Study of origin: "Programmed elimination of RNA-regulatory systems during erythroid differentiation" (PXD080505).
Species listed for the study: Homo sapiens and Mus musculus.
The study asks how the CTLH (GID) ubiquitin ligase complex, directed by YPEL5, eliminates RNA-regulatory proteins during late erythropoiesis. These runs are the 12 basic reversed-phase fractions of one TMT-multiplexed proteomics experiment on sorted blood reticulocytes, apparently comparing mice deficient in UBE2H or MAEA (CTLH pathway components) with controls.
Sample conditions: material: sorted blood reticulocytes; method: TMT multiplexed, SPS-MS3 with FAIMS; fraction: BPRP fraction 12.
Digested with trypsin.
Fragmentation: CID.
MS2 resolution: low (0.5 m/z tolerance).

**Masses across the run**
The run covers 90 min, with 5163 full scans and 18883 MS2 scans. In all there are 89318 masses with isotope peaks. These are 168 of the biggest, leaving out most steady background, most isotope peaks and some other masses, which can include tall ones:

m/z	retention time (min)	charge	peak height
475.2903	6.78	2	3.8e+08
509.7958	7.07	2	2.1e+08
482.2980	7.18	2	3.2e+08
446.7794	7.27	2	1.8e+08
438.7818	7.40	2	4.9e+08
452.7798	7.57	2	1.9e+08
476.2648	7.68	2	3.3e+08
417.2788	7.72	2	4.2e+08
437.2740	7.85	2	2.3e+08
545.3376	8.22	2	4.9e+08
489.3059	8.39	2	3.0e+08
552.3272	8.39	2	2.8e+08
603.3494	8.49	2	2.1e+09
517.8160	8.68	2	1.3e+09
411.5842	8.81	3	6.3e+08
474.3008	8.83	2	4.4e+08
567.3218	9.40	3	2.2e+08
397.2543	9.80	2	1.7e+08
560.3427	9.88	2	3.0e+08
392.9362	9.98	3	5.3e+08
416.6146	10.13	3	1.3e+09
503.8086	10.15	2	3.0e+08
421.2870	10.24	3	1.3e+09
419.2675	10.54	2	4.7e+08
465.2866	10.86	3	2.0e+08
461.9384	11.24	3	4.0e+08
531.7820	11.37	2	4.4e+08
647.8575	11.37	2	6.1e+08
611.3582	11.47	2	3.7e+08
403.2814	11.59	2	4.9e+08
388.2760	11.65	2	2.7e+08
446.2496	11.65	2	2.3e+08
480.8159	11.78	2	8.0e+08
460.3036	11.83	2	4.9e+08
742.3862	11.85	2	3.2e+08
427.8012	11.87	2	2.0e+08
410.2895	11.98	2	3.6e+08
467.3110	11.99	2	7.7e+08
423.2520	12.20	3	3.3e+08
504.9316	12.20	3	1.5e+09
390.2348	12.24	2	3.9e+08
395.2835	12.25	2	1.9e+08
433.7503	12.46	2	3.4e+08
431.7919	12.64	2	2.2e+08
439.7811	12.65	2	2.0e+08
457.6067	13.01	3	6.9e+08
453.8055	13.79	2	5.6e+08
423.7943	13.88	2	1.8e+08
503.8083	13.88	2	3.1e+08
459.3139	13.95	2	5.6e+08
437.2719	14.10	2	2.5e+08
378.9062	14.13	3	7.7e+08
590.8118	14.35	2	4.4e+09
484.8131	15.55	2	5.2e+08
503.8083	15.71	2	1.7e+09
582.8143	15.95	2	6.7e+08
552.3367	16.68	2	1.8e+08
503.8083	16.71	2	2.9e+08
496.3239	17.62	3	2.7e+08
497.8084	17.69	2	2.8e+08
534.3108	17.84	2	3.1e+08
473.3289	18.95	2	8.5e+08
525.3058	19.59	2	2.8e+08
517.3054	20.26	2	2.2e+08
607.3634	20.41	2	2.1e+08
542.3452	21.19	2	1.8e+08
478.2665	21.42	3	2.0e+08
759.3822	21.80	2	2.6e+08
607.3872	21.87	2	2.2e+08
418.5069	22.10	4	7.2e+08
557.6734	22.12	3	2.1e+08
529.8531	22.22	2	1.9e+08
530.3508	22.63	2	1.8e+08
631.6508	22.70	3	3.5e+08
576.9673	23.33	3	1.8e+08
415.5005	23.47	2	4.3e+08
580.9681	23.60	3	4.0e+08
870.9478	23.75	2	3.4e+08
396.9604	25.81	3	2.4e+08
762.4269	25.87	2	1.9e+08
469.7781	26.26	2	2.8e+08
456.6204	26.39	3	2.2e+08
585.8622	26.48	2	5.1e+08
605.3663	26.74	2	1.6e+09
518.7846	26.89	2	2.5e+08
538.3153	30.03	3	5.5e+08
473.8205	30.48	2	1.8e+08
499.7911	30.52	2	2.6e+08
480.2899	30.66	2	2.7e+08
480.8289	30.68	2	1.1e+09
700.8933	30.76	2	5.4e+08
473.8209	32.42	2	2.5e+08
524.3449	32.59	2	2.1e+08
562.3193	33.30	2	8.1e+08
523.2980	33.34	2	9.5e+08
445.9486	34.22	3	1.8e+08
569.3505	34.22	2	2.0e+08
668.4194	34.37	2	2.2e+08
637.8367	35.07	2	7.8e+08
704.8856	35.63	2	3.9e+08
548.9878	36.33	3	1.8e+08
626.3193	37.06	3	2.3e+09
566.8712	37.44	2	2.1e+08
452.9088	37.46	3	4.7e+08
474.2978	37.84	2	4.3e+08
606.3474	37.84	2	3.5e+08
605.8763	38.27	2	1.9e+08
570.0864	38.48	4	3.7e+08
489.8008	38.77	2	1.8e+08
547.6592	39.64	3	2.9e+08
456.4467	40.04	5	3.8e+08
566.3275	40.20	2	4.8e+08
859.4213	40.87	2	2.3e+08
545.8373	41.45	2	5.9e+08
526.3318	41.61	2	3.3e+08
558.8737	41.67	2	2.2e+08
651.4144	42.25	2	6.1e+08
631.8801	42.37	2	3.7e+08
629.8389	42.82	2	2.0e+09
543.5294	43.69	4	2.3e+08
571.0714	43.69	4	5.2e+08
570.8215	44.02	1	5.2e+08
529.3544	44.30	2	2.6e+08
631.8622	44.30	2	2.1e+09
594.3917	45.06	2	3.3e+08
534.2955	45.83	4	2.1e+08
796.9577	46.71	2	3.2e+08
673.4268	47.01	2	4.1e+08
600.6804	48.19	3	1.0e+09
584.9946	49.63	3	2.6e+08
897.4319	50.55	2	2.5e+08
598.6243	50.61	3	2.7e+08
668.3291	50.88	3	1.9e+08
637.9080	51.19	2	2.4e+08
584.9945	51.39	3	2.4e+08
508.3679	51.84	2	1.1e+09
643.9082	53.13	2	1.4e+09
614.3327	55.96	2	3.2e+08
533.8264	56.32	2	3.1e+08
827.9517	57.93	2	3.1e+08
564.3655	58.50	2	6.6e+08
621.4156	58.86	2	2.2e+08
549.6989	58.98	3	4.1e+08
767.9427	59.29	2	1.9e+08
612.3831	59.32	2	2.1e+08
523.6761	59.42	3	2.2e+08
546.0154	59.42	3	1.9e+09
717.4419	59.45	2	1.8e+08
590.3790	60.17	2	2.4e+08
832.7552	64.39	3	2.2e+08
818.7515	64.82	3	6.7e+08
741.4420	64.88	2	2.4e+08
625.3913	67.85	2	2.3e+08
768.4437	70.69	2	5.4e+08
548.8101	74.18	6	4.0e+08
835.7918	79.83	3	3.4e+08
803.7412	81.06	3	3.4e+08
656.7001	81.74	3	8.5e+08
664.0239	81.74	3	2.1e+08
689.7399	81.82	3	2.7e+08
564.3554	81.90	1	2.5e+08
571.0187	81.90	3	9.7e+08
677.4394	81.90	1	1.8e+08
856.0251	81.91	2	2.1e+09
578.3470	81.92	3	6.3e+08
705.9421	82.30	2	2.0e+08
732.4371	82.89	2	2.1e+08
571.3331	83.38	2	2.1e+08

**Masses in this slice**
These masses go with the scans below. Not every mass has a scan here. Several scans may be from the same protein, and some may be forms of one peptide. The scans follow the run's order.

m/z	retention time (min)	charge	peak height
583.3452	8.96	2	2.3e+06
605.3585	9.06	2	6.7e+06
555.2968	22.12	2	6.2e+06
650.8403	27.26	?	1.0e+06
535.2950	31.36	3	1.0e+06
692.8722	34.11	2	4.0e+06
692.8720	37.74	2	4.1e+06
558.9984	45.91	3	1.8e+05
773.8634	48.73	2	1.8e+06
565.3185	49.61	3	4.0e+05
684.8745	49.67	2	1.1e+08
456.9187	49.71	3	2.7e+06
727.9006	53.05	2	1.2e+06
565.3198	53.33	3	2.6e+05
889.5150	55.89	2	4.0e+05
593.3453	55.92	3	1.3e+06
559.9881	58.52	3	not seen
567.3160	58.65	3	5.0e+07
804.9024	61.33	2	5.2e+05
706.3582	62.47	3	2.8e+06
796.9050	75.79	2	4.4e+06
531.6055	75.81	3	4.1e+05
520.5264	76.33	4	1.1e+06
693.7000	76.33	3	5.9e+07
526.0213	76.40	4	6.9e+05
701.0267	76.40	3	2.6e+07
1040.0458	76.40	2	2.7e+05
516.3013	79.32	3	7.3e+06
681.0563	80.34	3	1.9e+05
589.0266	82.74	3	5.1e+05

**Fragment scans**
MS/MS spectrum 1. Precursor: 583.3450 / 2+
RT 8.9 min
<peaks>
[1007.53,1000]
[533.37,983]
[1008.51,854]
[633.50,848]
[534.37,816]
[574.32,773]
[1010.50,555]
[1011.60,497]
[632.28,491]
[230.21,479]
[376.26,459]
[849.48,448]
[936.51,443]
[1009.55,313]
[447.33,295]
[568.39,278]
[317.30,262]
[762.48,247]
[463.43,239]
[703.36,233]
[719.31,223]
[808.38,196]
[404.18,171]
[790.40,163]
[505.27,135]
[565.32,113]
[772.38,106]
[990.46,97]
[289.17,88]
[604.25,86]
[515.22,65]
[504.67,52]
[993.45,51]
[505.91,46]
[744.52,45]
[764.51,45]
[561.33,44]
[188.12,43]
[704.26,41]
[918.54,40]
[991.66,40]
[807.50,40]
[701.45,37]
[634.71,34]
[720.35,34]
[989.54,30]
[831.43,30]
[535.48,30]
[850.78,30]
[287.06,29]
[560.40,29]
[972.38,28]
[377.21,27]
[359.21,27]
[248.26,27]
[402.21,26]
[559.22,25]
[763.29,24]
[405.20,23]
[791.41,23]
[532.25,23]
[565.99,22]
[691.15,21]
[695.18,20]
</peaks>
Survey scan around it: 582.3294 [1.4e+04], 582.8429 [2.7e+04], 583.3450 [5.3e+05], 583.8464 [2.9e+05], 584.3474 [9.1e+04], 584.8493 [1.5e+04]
First choice: [+229.1629]-SSEVSAK[+229.1629]
Conf.: 99%
Competing matches: n/a
Explained peaks: 447.33 is y2+; 534.37 is y3+; 633.50 is y4+; 762.48 is y5+; 849.48 is y6+; 317.30 is b1+; 404.18 is b2+; 533.37 is b3+; 632.28 is b4+; 719.31 is b5+; 790.40 is b6+; 359.21 is y1-NH3+; 744.52 is y5-H2O+; 831.43 is y6-H2O+; 515.22 is b3-H2O+; 701.45 is b5-H2O+; 772.38 is b6-H2O+; 289.17 is a1+; 505.27 is a3+; 376.26 is y1+ or a2+; 574.32 is parent-H2O++; 405.20 is b2+ M+1; 535.48 is y3+ M+1; 720.35 is b5+ M+1; 763.29 is y5+ M+1; 791.41 is b6+ M+1

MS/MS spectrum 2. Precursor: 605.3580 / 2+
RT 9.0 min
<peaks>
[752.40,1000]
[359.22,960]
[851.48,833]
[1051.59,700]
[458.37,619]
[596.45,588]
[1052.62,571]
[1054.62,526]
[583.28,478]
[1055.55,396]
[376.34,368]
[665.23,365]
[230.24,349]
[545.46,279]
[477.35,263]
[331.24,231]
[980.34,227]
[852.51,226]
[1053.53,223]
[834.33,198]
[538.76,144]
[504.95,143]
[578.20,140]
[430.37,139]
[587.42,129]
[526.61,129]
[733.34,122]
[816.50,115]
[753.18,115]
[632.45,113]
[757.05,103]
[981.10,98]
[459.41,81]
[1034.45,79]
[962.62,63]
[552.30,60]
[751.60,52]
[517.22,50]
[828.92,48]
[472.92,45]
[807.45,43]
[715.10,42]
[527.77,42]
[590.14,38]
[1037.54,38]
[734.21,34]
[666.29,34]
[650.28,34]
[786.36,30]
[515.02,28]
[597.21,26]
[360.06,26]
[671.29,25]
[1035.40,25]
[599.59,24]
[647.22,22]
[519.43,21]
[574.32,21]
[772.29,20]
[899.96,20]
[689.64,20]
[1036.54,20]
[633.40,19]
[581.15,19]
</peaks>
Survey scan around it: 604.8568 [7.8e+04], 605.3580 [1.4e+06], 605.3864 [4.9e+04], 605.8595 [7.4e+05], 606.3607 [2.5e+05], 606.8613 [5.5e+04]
First choice: [+229.1629]-EVSSTTK[+229.1629]
Conf.: 99%
Competing matches: n/a
Explained peaks: 376.34 is y1+; 477.35 is y2+; 578.20 is y3+; 665.23 is y4+; 752.40 is y5+; 851.48 is y6+; 359.22 is b1+; 458.37 is b2+; 545.46 is b3+; 632.45 is b4+; 733.34 is b5+; 834.33 is b6+; 816.50 is b6-H2O+; 331.24 is a1+; 430.37 is a2+; 517.22 is a3+; 596.45 is parent-H2O++; 360.06 is b1+ M+1; 459.41 is b2+ M+1; 633.40 is b4+ M+1; 666.29 is y4+ M+1; 734.21 is b5+ M+1; 852.51 is y6+ M+1

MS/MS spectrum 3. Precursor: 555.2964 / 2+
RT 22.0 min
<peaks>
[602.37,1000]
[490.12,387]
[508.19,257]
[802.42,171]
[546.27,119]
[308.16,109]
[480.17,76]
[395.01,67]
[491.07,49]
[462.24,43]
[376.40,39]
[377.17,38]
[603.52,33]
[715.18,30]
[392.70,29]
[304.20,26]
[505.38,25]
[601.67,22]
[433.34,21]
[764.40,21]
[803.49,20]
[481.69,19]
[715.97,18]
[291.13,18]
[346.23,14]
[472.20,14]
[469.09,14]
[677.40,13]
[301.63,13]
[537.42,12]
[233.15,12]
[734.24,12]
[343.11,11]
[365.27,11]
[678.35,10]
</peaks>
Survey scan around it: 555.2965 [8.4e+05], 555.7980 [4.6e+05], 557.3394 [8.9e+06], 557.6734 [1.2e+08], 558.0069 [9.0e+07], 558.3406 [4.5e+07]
First choice: FC[+57.0215]SLPEK[+229.1629]
Conf.: 99%
Competing matches: n/a
Explained peaks: 376.40 is y1+; 505.38 is y2+; 602.37 is y3+; 802.42 is y5+; 308.16 is b2+; 395.01 is b3+; 508.19 is b4+; 490.12 is b4-H2O+; 480.17 is a4+; 546.27 is parent-H2O++; 491.07 is b4-H2O+ M+1; 603.52 is y3+ M+1; 803.49 is y5+ M+1

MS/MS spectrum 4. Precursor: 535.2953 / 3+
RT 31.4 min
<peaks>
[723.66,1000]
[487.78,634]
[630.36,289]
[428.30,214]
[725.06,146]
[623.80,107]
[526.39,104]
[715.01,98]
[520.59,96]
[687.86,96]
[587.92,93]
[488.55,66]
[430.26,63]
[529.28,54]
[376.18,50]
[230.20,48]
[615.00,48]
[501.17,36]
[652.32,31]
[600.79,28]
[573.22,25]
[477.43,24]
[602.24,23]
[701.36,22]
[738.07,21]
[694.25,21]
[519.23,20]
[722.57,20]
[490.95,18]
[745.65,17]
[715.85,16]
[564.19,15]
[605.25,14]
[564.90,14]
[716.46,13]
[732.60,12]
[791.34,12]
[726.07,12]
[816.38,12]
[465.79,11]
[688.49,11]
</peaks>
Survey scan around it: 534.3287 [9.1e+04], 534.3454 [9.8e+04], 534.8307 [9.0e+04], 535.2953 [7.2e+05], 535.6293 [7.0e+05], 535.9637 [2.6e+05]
First choice: no confident match

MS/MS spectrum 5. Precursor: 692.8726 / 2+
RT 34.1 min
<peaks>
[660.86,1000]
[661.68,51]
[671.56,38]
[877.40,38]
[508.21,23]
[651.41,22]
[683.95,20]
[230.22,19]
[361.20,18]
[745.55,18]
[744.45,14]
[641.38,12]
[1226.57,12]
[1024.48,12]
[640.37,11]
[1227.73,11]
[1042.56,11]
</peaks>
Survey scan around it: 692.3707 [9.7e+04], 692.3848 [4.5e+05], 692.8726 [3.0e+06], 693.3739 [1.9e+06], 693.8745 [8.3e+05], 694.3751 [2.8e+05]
First choice: [+229.1629]-MM[+15.9949]PEFQK[+229.1629]
Conf.: 85%
Competing matches: another sequence or form [15%]
Explained peaks: 651.41 is y3+; 877.40 is y5+; 361.20 is b1+; 508.21 is b2+

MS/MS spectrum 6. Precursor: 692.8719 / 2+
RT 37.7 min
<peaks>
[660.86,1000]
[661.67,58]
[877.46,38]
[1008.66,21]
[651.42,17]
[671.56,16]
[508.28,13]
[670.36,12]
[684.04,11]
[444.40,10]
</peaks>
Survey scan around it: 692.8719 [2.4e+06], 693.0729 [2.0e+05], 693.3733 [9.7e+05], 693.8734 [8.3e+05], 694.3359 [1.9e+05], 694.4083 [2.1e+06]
Same precursor as scan 5, but 4 min later. A modification may sit on another residue here, which would move the fragments between the two sites. Recurring here: that scan's b2+, y3+ and y5+.
First choice: [+229.1629]-M[+15.9949]MPEFQK[+229.1629]
Conf.: 85%
Competing matches: another sequence or form [15%]
Explained peaks: 651.42 is y3+; 877.46 is y5+; 1008.66 is y6+; 508.28 is b2+

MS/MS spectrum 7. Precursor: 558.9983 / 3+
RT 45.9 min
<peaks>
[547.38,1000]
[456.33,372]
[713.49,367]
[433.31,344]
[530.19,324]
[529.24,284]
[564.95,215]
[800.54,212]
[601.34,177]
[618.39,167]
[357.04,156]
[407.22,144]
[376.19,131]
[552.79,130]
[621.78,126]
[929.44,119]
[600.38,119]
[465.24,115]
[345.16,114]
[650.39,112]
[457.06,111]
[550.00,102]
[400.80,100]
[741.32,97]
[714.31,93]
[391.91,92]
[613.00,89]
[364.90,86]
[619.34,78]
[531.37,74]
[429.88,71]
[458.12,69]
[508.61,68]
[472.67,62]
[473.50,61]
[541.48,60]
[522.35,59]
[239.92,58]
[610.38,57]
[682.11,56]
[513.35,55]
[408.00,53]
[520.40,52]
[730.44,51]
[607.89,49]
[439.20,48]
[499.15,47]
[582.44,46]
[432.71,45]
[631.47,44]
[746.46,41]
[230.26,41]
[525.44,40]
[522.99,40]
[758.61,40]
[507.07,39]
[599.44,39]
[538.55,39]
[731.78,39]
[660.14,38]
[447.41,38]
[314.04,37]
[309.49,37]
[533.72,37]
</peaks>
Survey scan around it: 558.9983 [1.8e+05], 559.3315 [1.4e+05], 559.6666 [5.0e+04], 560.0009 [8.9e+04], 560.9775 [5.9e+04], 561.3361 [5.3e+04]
First choice: [+229.1629]-VISALSEQANGK[+229.1629]
Conf.: 99%
Competing matches: n/a
Explained peaks: 376.19 is y1+; 433.31 is y2+; 547.38 is y3+; 618.39 is y4+; 746.46 is y5+; 538.55 is y8++; 600.38 is b4+; 713.49 is b5+; 800.54 is b6+; 400.80 is b6++; 929.44 is b7+; 465.24 is b7++; 621.78 is b10++; 650.39 is b11++; 601.34 is y4-NH3+; 582.44 is b4-H2O+; 391.91 is b6-H2O++; 456.33 is b7-H2O++; 613.00 is b10-H2O++; 564.95 is b9++ or y9-H2O++; 619.34 is y4+ M+1; 714.31 is b5+ M+1

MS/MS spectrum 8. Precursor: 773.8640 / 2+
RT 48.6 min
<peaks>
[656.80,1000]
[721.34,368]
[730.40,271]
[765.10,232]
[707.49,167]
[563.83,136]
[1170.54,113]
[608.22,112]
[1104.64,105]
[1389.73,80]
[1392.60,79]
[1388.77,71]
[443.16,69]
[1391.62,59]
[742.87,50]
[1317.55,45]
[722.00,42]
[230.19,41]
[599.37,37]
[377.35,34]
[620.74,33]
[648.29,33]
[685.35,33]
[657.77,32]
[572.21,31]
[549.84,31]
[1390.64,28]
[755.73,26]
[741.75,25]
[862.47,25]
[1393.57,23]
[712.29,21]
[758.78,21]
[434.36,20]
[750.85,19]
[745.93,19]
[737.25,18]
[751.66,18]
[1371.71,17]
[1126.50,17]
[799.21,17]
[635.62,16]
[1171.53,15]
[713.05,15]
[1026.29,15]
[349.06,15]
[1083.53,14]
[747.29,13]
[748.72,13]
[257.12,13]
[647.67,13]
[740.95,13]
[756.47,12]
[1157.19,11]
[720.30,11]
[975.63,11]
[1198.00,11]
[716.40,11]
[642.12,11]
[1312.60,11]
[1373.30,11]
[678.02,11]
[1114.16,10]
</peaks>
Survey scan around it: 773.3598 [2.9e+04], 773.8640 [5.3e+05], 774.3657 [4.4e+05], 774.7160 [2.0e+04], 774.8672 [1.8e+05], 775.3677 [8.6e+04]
First choice: [+229.1629]-FGSNINLEADES and a sodium ion in place of a proton (+21.982 Da), position not fixed by the fragments
Conf.: 90%
Competing matches: n/a
Explained peaks: 257.12 is y2+; 443.16 is y4+; 572.21 is y5+; 685.35 is y6+; 1170.54 is y11+; 377.35 is b1+; 862.47 is b6+; 975.63 is b7+; 1104.64 is b8+; 730.40 is b5-H2O+; 765.10 is parent-H2O++; 1171.53 is y11+ M+1

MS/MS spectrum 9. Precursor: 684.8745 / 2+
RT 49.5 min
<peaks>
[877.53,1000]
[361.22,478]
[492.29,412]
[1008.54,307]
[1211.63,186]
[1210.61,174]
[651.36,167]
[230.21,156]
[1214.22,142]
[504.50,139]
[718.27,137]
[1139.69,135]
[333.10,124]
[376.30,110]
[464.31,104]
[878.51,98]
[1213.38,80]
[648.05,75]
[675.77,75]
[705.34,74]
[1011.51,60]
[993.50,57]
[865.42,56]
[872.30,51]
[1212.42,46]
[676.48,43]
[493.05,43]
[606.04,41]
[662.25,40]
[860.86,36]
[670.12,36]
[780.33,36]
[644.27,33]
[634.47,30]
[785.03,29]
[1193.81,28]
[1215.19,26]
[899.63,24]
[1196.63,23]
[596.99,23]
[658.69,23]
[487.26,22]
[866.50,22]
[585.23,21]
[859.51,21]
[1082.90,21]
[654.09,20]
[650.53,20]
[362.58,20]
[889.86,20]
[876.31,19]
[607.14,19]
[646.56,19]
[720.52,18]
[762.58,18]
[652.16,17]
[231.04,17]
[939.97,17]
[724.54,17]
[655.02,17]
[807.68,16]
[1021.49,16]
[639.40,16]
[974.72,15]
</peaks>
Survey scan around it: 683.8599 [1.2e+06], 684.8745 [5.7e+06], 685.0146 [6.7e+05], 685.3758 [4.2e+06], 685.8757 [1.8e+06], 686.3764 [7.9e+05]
Against scan 6, the neutral mass is about 15.99 Da lighter. The peaks in common include that scan's y3+, y5+ and y6+. Moved by the same mass: scan 6's b2+ to 492.29.
First choice: [+229.1629]-MMPEFQK[+229.1629]
Conf.: 99%
Competing matches: n/a
Explained peaks: 376.30 is y1+; 651.36 is y3+; 780.33 is y4+; 877.53 is y5+; 1008.54 is y6+; 361.22 is b1+; 492.29 is b2+; 718.27 is b4+; 865.42 is b5+; 993.50 is b6+; 487.26 is y2-NH3+; 634.47 is y3-NH3+; 859.51 is y5-H2O+; 333.10 is a1+; 464.31 is a2+; 504.50 is y2+ or y6++; 652.16 is y3+ M+1; 866.50 is b5+ M+1; 878.51 is y5+ M+1

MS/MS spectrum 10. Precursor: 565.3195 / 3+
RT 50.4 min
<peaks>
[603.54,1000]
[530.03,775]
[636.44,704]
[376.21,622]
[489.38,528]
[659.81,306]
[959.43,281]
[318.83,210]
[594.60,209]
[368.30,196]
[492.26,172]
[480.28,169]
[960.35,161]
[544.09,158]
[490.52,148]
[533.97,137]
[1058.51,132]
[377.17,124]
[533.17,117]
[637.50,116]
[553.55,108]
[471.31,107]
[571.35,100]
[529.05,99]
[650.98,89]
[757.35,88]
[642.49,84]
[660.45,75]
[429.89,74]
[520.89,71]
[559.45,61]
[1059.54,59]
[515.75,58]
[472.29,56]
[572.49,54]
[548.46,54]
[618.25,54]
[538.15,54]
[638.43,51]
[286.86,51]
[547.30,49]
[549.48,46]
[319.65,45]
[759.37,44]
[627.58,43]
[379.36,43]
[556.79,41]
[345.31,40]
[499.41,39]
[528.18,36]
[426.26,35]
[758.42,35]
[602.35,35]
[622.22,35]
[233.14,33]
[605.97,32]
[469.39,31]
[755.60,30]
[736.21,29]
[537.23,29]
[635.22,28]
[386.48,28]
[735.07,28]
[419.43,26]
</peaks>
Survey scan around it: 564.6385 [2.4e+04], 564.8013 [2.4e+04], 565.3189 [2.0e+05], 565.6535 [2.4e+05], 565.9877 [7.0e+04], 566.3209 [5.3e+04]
First choice: [+229.1629]-EIVADSDVM[+15.9949]LK[+229.1629]
Conf.: 99%
Competing matches: n/a
Explained peaks: 376.21 is y1+; 489.38 is y2+; 636.44 is y3+; 318.83 is y3++; 368.30 is y4++; 469.39 is y6++; 571.35 is b3+; 642.49 is b4+; 757.35 is b5+; 379.36 is b5++; 959.43 is b7+; 480.28 is b7++; 1058.51 is b8+; 530.03 is b8++; 603.54 is b9++; 659.81 is b10++; 650.98 is b10-H2O++; 471.31 is y2-H2O+ or b7-H2O++; 377.17 is y1+ M+1; 490.52 is y2+ M+1; 637.50 is y3+ M+1; 758.42 is b5+ M+1; 960.35 is b7+ M+1; 1059.54 is b8+ M+1

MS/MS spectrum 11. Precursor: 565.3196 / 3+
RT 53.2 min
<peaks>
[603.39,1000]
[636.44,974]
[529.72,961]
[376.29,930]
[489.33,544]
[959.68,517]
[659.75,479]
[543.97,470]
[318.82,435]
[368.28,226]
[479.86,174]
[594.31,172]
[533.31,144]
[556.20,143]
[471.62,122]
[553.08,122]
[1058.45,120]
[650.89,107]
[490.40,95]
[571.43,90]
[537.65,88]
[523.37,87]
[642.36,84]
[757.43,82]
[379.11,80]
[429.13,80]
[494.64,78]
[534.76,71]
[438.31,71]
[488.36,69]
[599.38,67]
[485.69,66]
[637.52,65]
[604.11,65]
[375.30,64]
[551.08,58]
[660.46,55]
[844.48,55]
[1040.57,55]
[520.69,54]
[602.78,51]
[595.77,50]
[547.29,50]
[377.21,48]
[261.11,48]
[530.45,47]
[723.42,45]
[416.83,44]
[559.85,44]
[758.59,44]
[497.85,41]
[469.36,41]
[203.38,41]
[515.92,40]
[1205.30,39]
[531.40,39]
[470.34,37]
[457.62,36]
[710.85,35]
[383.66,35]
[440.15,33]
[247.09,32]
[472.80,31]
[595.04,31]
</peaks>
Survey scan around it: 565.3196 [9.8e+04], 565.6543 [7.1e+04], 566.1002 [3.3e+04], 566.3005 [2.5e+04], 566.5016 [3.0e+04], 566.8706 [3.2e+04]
Same precursor as scan 10, but 3 min later. The peaks in common include scan 10's b9++, b10++, y1+, y2+, y3+, y3++, y4++ and y6++.
First choice: [+229.1629]-EIVADSDVM[+15.9949]LK[+229.1629]
Conf.: 99%
Competing matches: n/a
Explained peaks: 376.29 is y1+; 489.33 is y2+; 636.44 is y3+; 318.82 is y3++; 368.28 is y4++; 469.36 is y6++; 571.43 is b3+; 642.36 is b4+; 757.43 is b5+; 379.11 is b5++; 844.48 is b6+; 959.68 is b7+; 1058.45 is b8+; 529.72 is b8++; 603.39 is b9++; 659.75 is b10++; 1040.57 is b8-H2O+; 594.31 is b9-H2O++; 650.89 is b10-H2O++; 377.21 is y1+ M+1; 490.40 is y2+ M+1; 637.52 is y3+ M+1; 758.59 is b5+ M+1

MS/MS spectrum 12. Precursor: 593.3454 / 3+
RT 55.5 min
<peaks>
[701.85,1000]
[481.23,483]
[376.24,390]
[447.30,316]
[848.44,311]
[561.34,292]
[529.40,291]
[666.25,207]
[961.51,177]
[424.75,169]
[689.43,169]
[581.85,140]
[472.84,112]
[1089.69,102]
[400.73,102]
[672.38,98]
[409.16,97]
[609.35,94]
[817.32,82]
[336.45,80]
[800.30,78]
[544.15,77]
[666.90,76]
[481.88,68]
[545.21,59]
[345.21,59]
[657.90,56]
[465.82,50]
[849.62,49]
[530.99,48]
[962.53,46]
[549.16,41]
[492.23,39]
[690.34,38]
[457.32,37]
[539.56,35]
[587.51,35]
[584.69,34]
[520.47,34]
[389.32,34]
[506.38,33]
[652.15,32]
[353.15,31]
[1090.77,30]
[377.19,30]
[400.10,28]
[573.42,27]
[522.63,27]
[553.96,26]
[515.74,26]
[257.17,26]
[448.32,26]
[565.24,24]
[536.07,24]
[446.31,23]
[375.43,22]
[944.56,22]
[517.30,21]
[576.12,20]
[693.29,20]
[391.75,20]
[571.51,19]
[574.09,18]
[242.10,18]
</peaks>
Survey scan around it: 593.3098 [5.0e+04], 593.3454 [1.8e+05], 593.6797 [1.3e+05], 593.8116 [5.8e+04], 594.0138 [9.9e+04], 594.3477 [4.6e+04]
First choice: [+229.1629]-ETLQFLQQNAK[+229.1629]
Conf.: 99%
Competing matches: n/a
Explained peaks: 376.24 is y1+; 447.30 is y2+; 561.34 is y3+; 689.43 is y4+; 345.21 is y4++; 817.32 is y5+; 409.16 is y5++; 465.82 is y6++; 573.42 is b3+; 848.44 is b5+; 424.75 is b5++; 961.51 is b6+; 481.23 is b6++; 1089.69 is b7+; 609.35 is b8++; 666.25 is b9++; 701.85 is b10++; 672.38 is y4-NH3+; 944.56 is b6-NH3+; 400.73 is y5-NH3++ or y5-H2O++; 377.19 is y1+ M+1; 448.32 is y2+ M+1; 690.34 is y4+ M+1; 849.62 is b5+ M+1; 962.53 is b6+ M+1; 1090.77 is b7+ M+1

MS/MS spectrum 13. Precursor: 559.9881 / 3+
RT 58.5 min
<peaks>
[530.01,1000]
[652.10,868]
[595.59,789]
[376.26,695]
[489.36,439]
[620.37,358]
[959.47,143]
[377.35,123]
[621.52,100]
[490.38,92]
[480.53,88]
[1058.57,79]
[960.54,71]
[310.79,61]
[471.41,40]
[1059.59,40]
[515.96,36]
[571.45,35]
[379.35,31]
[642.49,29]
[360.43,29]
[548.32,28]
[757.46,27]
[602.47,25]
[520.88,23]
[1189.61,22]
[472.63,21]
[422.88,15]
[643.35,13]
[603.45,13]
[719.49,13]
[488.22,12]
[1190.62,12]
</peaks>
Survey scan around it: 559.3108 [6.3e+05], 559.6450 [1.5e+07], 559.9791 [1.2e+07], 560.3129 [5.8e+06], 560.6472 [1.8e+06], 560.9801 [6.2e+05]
Relative to scan 10, the neutral mass is about 15.99 Da lighter. The peaks in common include scan 10's b5+, b5++, b7+, b7++, b8+, b8++, y1+ and y2+. Moved by the same mass, divided by the ion's charge: scan 10's b9++ to 595.59, b10++ to 652.10, y3+ to 620.37, y3++ to 310.79, y4++ to 360.43.
First choice: [+229.1629]-EIVADSDVMLK[+229.1629]
Conf.: 99%
Competing matches: n/a
Explained peaks: 376.26 is y1+; 489.36 is y2+; 620.37 is y3+; 310.79 is y3++; 719.49 is y4+; 360.43 is y4++; 571.45 is b3+; 642.49 is b4+; 757.46 is b5+; 379.35 is b5++; 959.47 is b7+; 480.53 is b7++; 1058.57 is b8+; 530.01 is b8++; 1189.61 is b9+; 595.59 is b9++; 652.10 is b10++; 602.47 is y3-H2O+; 520.88 is b8-H2O++; 377.35 is y1+ M+1; 490.38 is y2+ M+1; 603.45 is y3-H2O+ M+1; 621.52 is y3+ M+1; 643.35 is b4+ M+1; 960.54 is b7+ M+1; 1059.59 is b8+ M+1; 1190.62 is b9+ M+1

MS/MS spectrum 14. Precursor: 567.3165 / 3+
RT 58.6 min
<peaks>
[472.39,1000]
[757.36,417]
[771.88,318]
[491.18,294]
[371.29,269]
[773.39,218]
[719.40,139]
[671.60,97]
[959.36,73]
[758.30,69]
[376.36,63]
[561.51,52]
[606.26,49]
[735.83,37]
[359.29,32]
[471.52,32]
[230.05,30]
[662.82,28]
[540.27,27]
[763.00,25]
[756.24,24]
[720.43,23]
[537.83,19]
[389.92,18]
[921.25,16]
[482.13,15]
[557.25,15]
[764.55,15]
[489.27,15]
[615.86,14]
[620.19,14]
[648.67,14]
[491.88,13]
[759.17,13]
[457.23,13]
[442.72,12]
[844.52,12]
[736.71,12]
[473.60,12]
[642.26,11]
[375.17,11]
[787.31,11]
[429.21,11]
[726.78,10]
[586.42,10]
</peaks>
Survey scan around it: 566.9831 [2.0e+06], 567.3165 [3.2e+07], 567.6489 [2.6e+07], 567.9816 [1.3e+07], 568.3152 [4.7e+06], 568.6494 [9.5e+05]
Against scan 13, this peptide measures about 21.99 Da heavier. The peaks in common include scan 13's b5+, y1+ and y4+. Moved by the same mass, divided by the ion's charge: scan 13's b7++ to 491.18.
First choice: [+229.1629]-EIVADSDVMLK[+229.1629] with a sodium ion in place of a proton (+21.982 Da); the site is not settled
Conf.: 90%
Competing matches: n/a
Explained peaks: 376.36 is y1+; 719.40 is y4+; 671.60 is y10++; 359.29 is b1+; 757.36 is b5+; 844.52 is b6+; 491.18 is b7++; 472.39 is b2+ or y6++; 561.51 is parent-H2O+++; 720.43 is y4+ M+1; 758.30 is b5+ M+1

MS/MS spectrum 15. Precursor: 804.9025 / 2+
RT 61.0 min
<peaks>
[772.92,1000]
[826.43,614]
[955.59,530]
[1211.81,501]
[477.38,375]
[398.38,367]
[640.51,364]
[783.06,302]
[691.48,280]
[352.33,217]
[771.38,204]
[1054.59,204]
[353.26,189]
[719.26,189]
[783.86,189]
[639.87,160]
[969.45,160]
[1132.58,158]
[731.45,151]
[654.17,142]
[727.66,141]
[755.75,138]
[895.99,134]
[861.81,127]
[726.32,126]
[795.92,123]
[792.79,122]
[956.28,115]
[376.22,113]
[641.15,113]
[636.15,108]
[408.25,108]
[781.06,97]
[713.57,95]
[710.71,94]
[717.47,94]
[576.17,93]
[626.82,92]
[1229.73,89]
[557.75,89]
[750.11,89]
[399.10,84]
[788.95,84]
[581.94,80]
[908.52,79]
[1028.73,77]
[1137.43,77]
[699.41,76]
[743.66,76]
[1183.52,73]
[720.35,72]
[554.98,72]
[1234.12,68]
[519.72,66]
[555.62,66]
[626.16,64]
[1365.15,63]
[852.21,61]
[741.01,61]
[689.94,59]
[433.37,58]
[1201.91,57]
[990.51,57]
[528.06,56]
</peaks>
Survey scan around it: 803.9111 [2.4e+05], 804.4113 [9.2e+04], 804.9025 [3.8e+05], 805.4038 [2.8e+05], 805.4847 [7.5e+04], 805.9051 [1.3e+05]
First choice: FPYM[+15.9949]VEWYTK[+229.1629]
Conf.: 99%
Competing matches: n/a
Explained peaks: 376.22 is y1+; 477.38 is y2+; 640.51 is y3+; 826.43 is y4+; 955.59 is y5+; 1054.59 is y6+; 528.06 is y6++; 731.45 is y9++; 408.25 is b3+; 654.17 is b5+; 969.45 is b7+; 1132.58 is b8+; 1183.52 is y7-H2O+; 795.92 is parent-H2O++

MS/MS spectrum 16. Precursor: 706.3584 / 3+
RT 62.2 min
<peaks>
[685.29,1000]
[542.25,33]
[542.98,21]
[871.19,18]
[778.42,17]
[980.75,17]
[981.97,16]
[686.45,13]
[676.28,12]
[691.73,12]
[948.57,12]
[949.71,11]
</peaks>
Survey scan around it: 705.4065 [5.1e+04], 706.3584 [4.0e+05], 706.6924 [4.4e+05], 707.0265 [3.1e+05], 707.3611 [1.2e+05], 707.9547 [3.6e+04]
First choice: [+229.1629]-M[+15.9949]ATEVAADALGEEWK[+229.1629] with a sodium ion in place of a proton (+21.982 Da); the site is not settled
Conf.: 40%
Competing matches: another sequence or form [60%]
Explained peaks: none made

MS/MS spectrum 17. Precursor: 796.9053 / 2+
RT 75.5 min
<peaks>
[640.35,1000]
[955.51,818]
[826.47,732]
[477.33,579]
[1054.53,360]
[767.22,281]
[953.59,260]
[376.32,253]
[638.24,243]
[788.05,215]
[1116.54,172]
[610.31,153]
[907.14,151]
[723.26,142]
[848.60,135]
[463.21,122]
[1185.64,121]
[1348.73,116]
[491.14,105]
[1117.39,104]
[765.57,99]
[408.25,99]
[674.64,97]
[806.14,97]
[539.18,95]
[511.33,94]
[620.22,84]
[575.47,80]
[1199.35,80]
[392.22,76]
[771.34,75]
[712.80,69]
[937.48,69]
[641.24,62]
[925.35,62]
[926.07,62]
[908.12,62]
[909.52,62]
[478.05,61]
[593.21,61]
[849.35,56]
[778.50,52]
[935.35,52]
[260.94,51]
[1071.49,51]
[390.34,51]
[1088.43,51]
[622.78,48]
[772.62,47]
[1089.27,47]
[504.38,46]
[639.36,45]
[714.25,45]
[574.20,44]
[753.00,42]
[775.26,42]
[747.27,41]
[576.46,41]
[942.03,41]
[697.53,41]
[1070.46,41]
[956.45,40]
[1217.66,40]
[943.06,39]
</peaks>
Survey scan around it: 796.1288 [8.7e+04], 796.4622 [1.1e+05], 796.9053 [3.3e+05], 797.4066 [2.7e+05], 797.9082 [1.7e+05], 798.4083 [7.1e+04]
Compared with scan 15, this peptide measures about 15.99 Da lighter. Shared peaks include that scan's b3+, y1+, y2+, y3+, y4+, y5+ and y6+. Shifted by that mass, divided by the ion's charge: scan 15's b5+ to 638.24, b8+ to 1116.54, y9++ to 723.26.
First choice: FPYMVEWYTK[+229.1629]
Conf.: 99%
Competing matches: n/a
Explained peaks: 376.32 is y1+; 477.33 is y2+; 640.35 is y3+; 826.47 is y4+; 955.51 is y5+; 1054.53 is y6+; 1185.64 is y7+; 1348.73 is y8+; 723.26 is y9++; 408.25 is b3+; 539.18 is b4+; 638.24 is b5+; 767.22 is b6+; 1116.54 is b8+; 1217.66 is b9+; 937.48 is y5-H2O+; 620.22 is b5-H2O+; 935.35 is b7-H2O+; 511.33 is a4+; 610.31 is a5+; 788.05 is parent-H2O++; 639.36 is b5+ M+1; 641.24 is y3+ M+1; 956.45 is y5+ M+1; 1117.39 is b8+ M+1

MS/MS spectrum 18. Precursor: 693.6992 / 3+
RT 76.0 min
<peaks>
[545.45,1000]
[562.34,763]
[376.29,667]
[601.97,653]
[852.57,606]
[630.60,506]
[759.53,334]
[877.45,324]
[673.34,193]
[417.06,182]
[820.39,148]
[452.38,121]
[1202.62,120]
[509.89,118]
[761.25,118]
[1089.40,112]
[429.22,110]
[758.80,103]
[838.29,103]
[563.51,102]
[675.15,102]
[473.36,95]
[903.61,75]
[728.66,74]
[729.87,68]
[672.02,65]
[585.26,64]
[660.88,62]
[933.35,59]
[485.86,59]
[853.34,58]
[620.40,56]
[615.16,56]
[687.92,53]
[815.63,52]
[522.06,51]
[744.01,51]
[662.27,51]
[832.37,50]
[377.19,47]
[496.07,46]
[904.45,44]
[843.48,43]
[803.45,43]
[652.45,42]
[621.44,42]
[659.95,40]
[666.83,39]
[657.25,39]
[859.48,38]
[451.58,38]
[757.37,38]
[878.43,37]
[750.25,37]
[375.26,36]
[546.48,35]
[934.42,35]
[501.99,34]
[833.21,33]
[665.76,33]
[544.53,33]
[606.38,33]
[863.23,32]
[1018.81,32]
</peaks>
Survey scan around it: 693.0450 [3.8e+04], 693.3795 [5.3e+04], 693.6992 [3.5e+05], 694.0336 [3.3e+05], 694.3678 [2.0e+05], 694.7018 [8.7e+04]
First choice: [+229.1629]-MATEVAADALGEEWK[+229.1629]
Conf.: 99%
Competing matches: n/a
Explained peaks: 376.29 is y1+; 562.34 is y2+; 820.39 is y4+; 877.45 is y5+; 659.95 is y10++; 662.27 is b4+; 761.25 is b5+; 832.37 is b6+; 903.61 is b7+; 452.38 is b7++; 509.89 is b8++; 1089.40 is b9+; 545.45 is b9++; 1202.62 is b10+; 601.97 is b10++; 630.60 is b11++; 759.53 is b13++; 852.57 is b14++; 673.34 is y3-H2O+; 803.45 is y4-NH3+; 859.48 is y5-H2O+; 377.19 is y1+ M+1; 563.51 is y2+ M+1; 833.21 is b6+ M+1; 878.43 is y5+ M+1; 904.45 is b7+ M+1

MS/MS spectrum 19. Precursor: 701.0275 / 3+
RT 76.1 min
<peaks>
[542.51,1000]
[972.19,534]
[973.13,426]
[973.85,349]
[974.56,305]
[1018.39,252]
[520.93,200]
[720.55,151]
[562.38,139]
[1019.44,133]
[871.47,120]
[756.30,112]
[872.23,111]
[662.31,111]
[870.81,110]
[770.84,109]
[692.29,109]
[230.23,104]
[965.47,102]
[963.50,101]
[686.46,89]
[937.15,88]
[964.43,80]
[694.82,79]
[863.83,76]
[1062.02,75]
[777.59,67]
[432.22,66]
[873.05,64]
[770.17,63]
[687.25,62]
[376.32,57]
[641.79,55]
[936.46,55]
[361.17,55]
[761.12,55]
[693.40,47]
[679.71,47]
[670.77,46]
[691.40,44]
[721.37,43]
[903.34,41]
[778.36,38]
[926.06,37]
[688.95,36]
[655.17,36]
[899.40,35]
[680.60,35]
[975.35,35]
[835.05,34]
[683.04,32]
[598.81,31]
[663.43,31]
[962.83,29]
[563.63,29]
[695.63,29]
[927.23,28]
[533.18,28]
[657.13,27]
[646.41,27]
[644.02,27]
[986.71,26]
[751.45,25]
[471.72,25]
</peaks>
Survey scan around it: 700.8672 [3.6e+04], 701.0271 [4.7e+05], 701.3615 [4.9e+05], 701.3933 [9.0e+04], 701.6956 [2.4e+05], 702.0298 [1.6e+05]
Against scan 18, this peptide measures about 21.98 Da heavier. Recurring here: that scan's b4+, b7+, y1+ and y2+. Moved by the same mass, divided by the ion's charge: scan 18's b13++ to 770.84, y5+ to 899.40, y10++ to 670.77.
First choice: [+229.1629]-MATEVAADALGEEWK[+229.1629] + a sodium ion in place of a proton (+21.982 Da) (site open)
Conf.: 90%
Competing matches: n/a
Explained peaks: 376.32 is y1+; 562.38 is y2+; 899.40 is y5+; 542.51 is y7++; 670.77 is y10++; 720.55 is y11++; 870.81 is y14++; 361.17 is b1+; 432.22 is b2+; 533.18 is b3+; 662.31 is b4+; 903.34 is b7+; 1018.39 is b8+; 770.84 is b13++; 663.43 is b4+ M+1; 1019.44 is b8+ M+1

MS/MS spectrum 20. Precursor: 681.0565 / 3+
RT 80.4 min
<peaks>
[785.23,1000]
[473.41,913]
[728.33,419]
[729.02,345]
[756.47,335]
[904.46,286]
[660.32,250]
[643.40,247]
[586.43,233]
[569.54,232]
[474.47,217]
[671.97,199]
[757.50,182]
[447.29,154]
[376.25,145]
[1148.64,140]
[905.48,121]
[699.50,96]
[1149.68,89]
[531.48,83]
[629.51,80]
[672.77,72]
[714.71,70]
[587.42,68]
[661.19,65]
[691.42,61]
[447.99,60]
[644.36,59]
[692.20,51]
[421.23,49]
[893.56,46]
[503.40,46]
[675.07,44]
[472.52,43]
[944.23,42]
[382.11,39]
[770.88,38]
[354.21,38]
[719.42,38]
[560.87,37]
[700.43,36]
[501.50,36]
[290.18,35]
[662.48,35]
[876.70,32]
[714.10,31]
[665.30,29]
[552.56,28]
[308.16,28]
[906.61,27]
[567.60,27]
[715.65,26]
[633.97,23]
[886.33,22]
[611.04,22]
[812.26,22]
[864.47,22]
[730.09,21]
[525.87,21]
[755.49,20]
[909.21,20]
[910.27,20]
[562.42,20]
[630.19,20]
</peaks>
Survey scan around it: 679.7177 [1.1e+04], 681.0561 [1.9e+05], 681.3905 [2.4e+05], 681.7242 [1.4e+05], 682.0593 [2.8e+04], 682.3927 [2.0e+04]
First choice: [+229.1629]-ATEEPFPFHGLLPK[+229.1629]
Conf.: 99%
Competing matches: n/a
Explained peaks: 376.25 is y1+; 473.41 is y2+; 586.43 is y3+; 699.50 is y4+; 756.47 is y5+; 893.56 is y6+; 447.29 is y6++; 569.54 is y8++; 691.42 is y10++; 660.32 is b4+; 904.46 is b6+; 1148.64 is b8+; 671.97 is b10++; 728.33 is b11++; 785.23 is b12++; 503.40 is a3+; 474.47 is y2+ M+1; 587.42 is y3+ M+1; 661.19 is b4+ M+1; 700.43 is y4+ M+1; 905.48 is b6+ M+1; 1149.68 is b8+ M+1

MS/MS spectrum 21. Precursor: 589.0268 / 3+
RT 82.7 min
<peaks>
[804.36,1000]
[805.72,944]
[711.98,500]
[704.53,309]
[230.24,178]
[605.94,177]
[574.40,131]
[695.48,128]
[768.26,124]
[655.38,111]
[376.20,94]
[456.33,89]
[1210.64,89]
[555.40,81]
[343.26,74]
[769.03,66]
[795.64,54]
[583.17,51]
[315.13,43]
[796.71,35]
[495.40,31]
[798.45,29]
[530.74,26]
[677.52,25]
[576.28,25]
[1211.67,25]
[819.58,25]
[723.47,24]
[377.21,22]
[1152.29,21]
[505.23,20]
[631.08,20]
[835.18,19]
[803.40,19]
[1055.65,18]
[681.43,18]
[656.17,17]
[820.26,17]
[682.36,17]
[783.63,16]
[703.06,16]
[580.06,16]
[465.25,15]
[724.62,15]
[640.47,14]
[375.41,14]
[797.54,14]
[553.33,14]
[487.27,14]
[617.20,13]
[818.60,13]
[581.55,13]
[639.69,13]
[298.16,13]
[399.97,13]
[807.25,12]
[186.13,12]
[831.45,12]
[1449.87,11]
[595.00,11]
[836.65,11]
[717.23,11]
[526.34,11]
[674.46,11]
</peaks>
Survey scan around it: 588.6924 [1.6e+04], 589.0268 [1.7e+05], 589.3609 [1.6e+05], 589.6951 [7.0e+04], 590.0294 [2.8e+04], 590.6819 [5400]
First choice: unknown

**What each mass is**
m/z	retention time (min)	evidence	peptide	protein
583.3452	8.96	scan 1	[+229.1629]-SSEVSAK[+229.1629]	Tpp2
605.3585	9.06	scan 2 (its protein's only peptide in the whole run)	[+229.1629]-EVSSTTK[+229.1629]	Ripk1 (rests on one peptide)
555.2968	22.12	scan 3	FC[+57.0215]SLPEK[+229.1629]	Tpp2
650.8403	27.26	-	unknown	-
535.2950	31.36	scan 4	unknown	-
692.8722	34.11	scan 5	[+229.1629]-MM[+15.9949]PEFQK[+229.1629]	Nt5c3a
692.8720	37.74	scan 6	[+229.1629]-M[+15.9949]MPEFQK[+229.1629]	Nt5c3a
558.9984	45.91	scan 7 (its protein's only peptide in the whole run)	[+229.1629]-VISALSEQANGK[+229.1629]	Kif14 (rests on one peptide)
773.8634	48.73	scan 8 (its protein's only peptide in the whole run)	[+229.1629]-FGSNINLEADES with a sodium ion in place of a proton (+21.982 Da); the site is not settled	PFDN4 (rests on one peptide)
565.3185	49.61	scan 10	[+229.1629]-EIVADSDVM[+15.9949]LK[+229.1629]	Nt5c3a
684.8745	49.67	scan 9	[+229.1629]-MMPEFQK[+229.1629]	Nt5c3a
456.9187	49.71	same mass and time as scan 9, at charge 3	[+229.1629]-MMPEFQK[+229.1629]	Nt5c3a
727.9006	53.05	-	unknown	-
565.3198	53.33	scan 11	[+229.1629]-EIVADSDVM[+15.9949]LK[+229.1629]	Nt5c3a
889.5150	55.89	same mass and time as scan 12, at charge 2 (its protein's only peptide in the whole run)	[+229.1629]-ETLQFLQQNAK[+229.1629]	Tubgcp2 (rests on one peptide)
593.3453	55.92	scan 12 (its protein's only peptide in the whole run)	[+229.1629]-ETLQFLQQNAK[+229.1629]	Tubgcp2 (rests on one peptide)
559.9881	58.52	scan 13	[+229.1629]-EIVADSDVMLK[+229.1629]	Nt5c3a
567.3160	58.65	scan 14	[+229.1629]-EIVADSDVMLK[+229.1629] with a sodium ion in place of a proton (+21.982 Da); the site is not settled	Nt5c3a
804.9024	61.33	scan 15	FPYM[+15.9949]VEWYTK[+229.1629]	Nt5c3a
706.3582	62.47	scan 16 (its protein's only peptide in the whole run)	[+229.1629]-M[+15.9949]ATEVAADALGEEWK[+229.1629], carrying a sodium ion in place of a proton (+21.982 Da) at an undetermined site (only a guess)	Rps6, if the peptide is right (rests on one peptide)
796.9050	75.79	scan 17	FPYMVEWYTK[+229.1629]	Nt5c3a
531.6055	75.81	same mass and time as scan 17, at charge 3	FPYMVEWYTK[+229.1629]	Nt5c3a
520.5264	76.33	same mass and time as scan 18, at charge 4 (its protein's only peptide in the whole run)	[+229.1629]-MATEVAADALGEEWK[+229.1629]	Rps6 (rests on one peptide)
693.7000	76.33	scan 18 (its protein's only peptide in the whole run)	[+229.1629]-MATEVAADALGEEWK[+229.1629]	Rps6 (rests on one peptide)
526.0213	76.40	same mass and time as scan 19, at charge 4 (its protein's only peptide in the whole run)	[+229.1629]-MATEVAADALGEEWK[+229.1629], carrying a sodium ion in place of a proton (+21.982 Da) at an undetermined site	Rps6 (rests on one peptide)
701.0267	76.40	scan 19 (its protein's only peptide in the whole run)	[+229.1629]-MATEVAADALGEEWK[+229.1629] with a sodium ion in place of a proton (+21.982 Da); the site is not settled	Rps6 (rests on one peptide)
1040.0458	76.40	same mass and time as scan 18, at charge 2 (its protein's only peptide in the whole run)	[+229.1629]-MATEVAADALGEEWK[+229.1629]	Rps6 (rests on one peptide)
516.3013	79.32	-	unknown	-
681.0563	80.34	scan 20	[+229.1629]-ATEEPFPFHGLLPK[+229.1629]	Tpp2
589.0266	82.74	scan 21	unknown	-

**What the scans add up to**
- Scans 1, 3 and 20: 3 peptides of Tripeptidyl-peptidase 2 (Tpp2, Q64514). These scans cover residues 5-18, 681-687 and 709-715 of its 1262 residues.
- Scans 5, 6, 9, 10, 11, 13, 14, 15 and 17: 3 peptides of Cytosolic 5'-nucleotidase 3A (Nt5c3a, Q9D020). These scans cover residues 46-52, 141-150 and 167-177 of its 331 residues.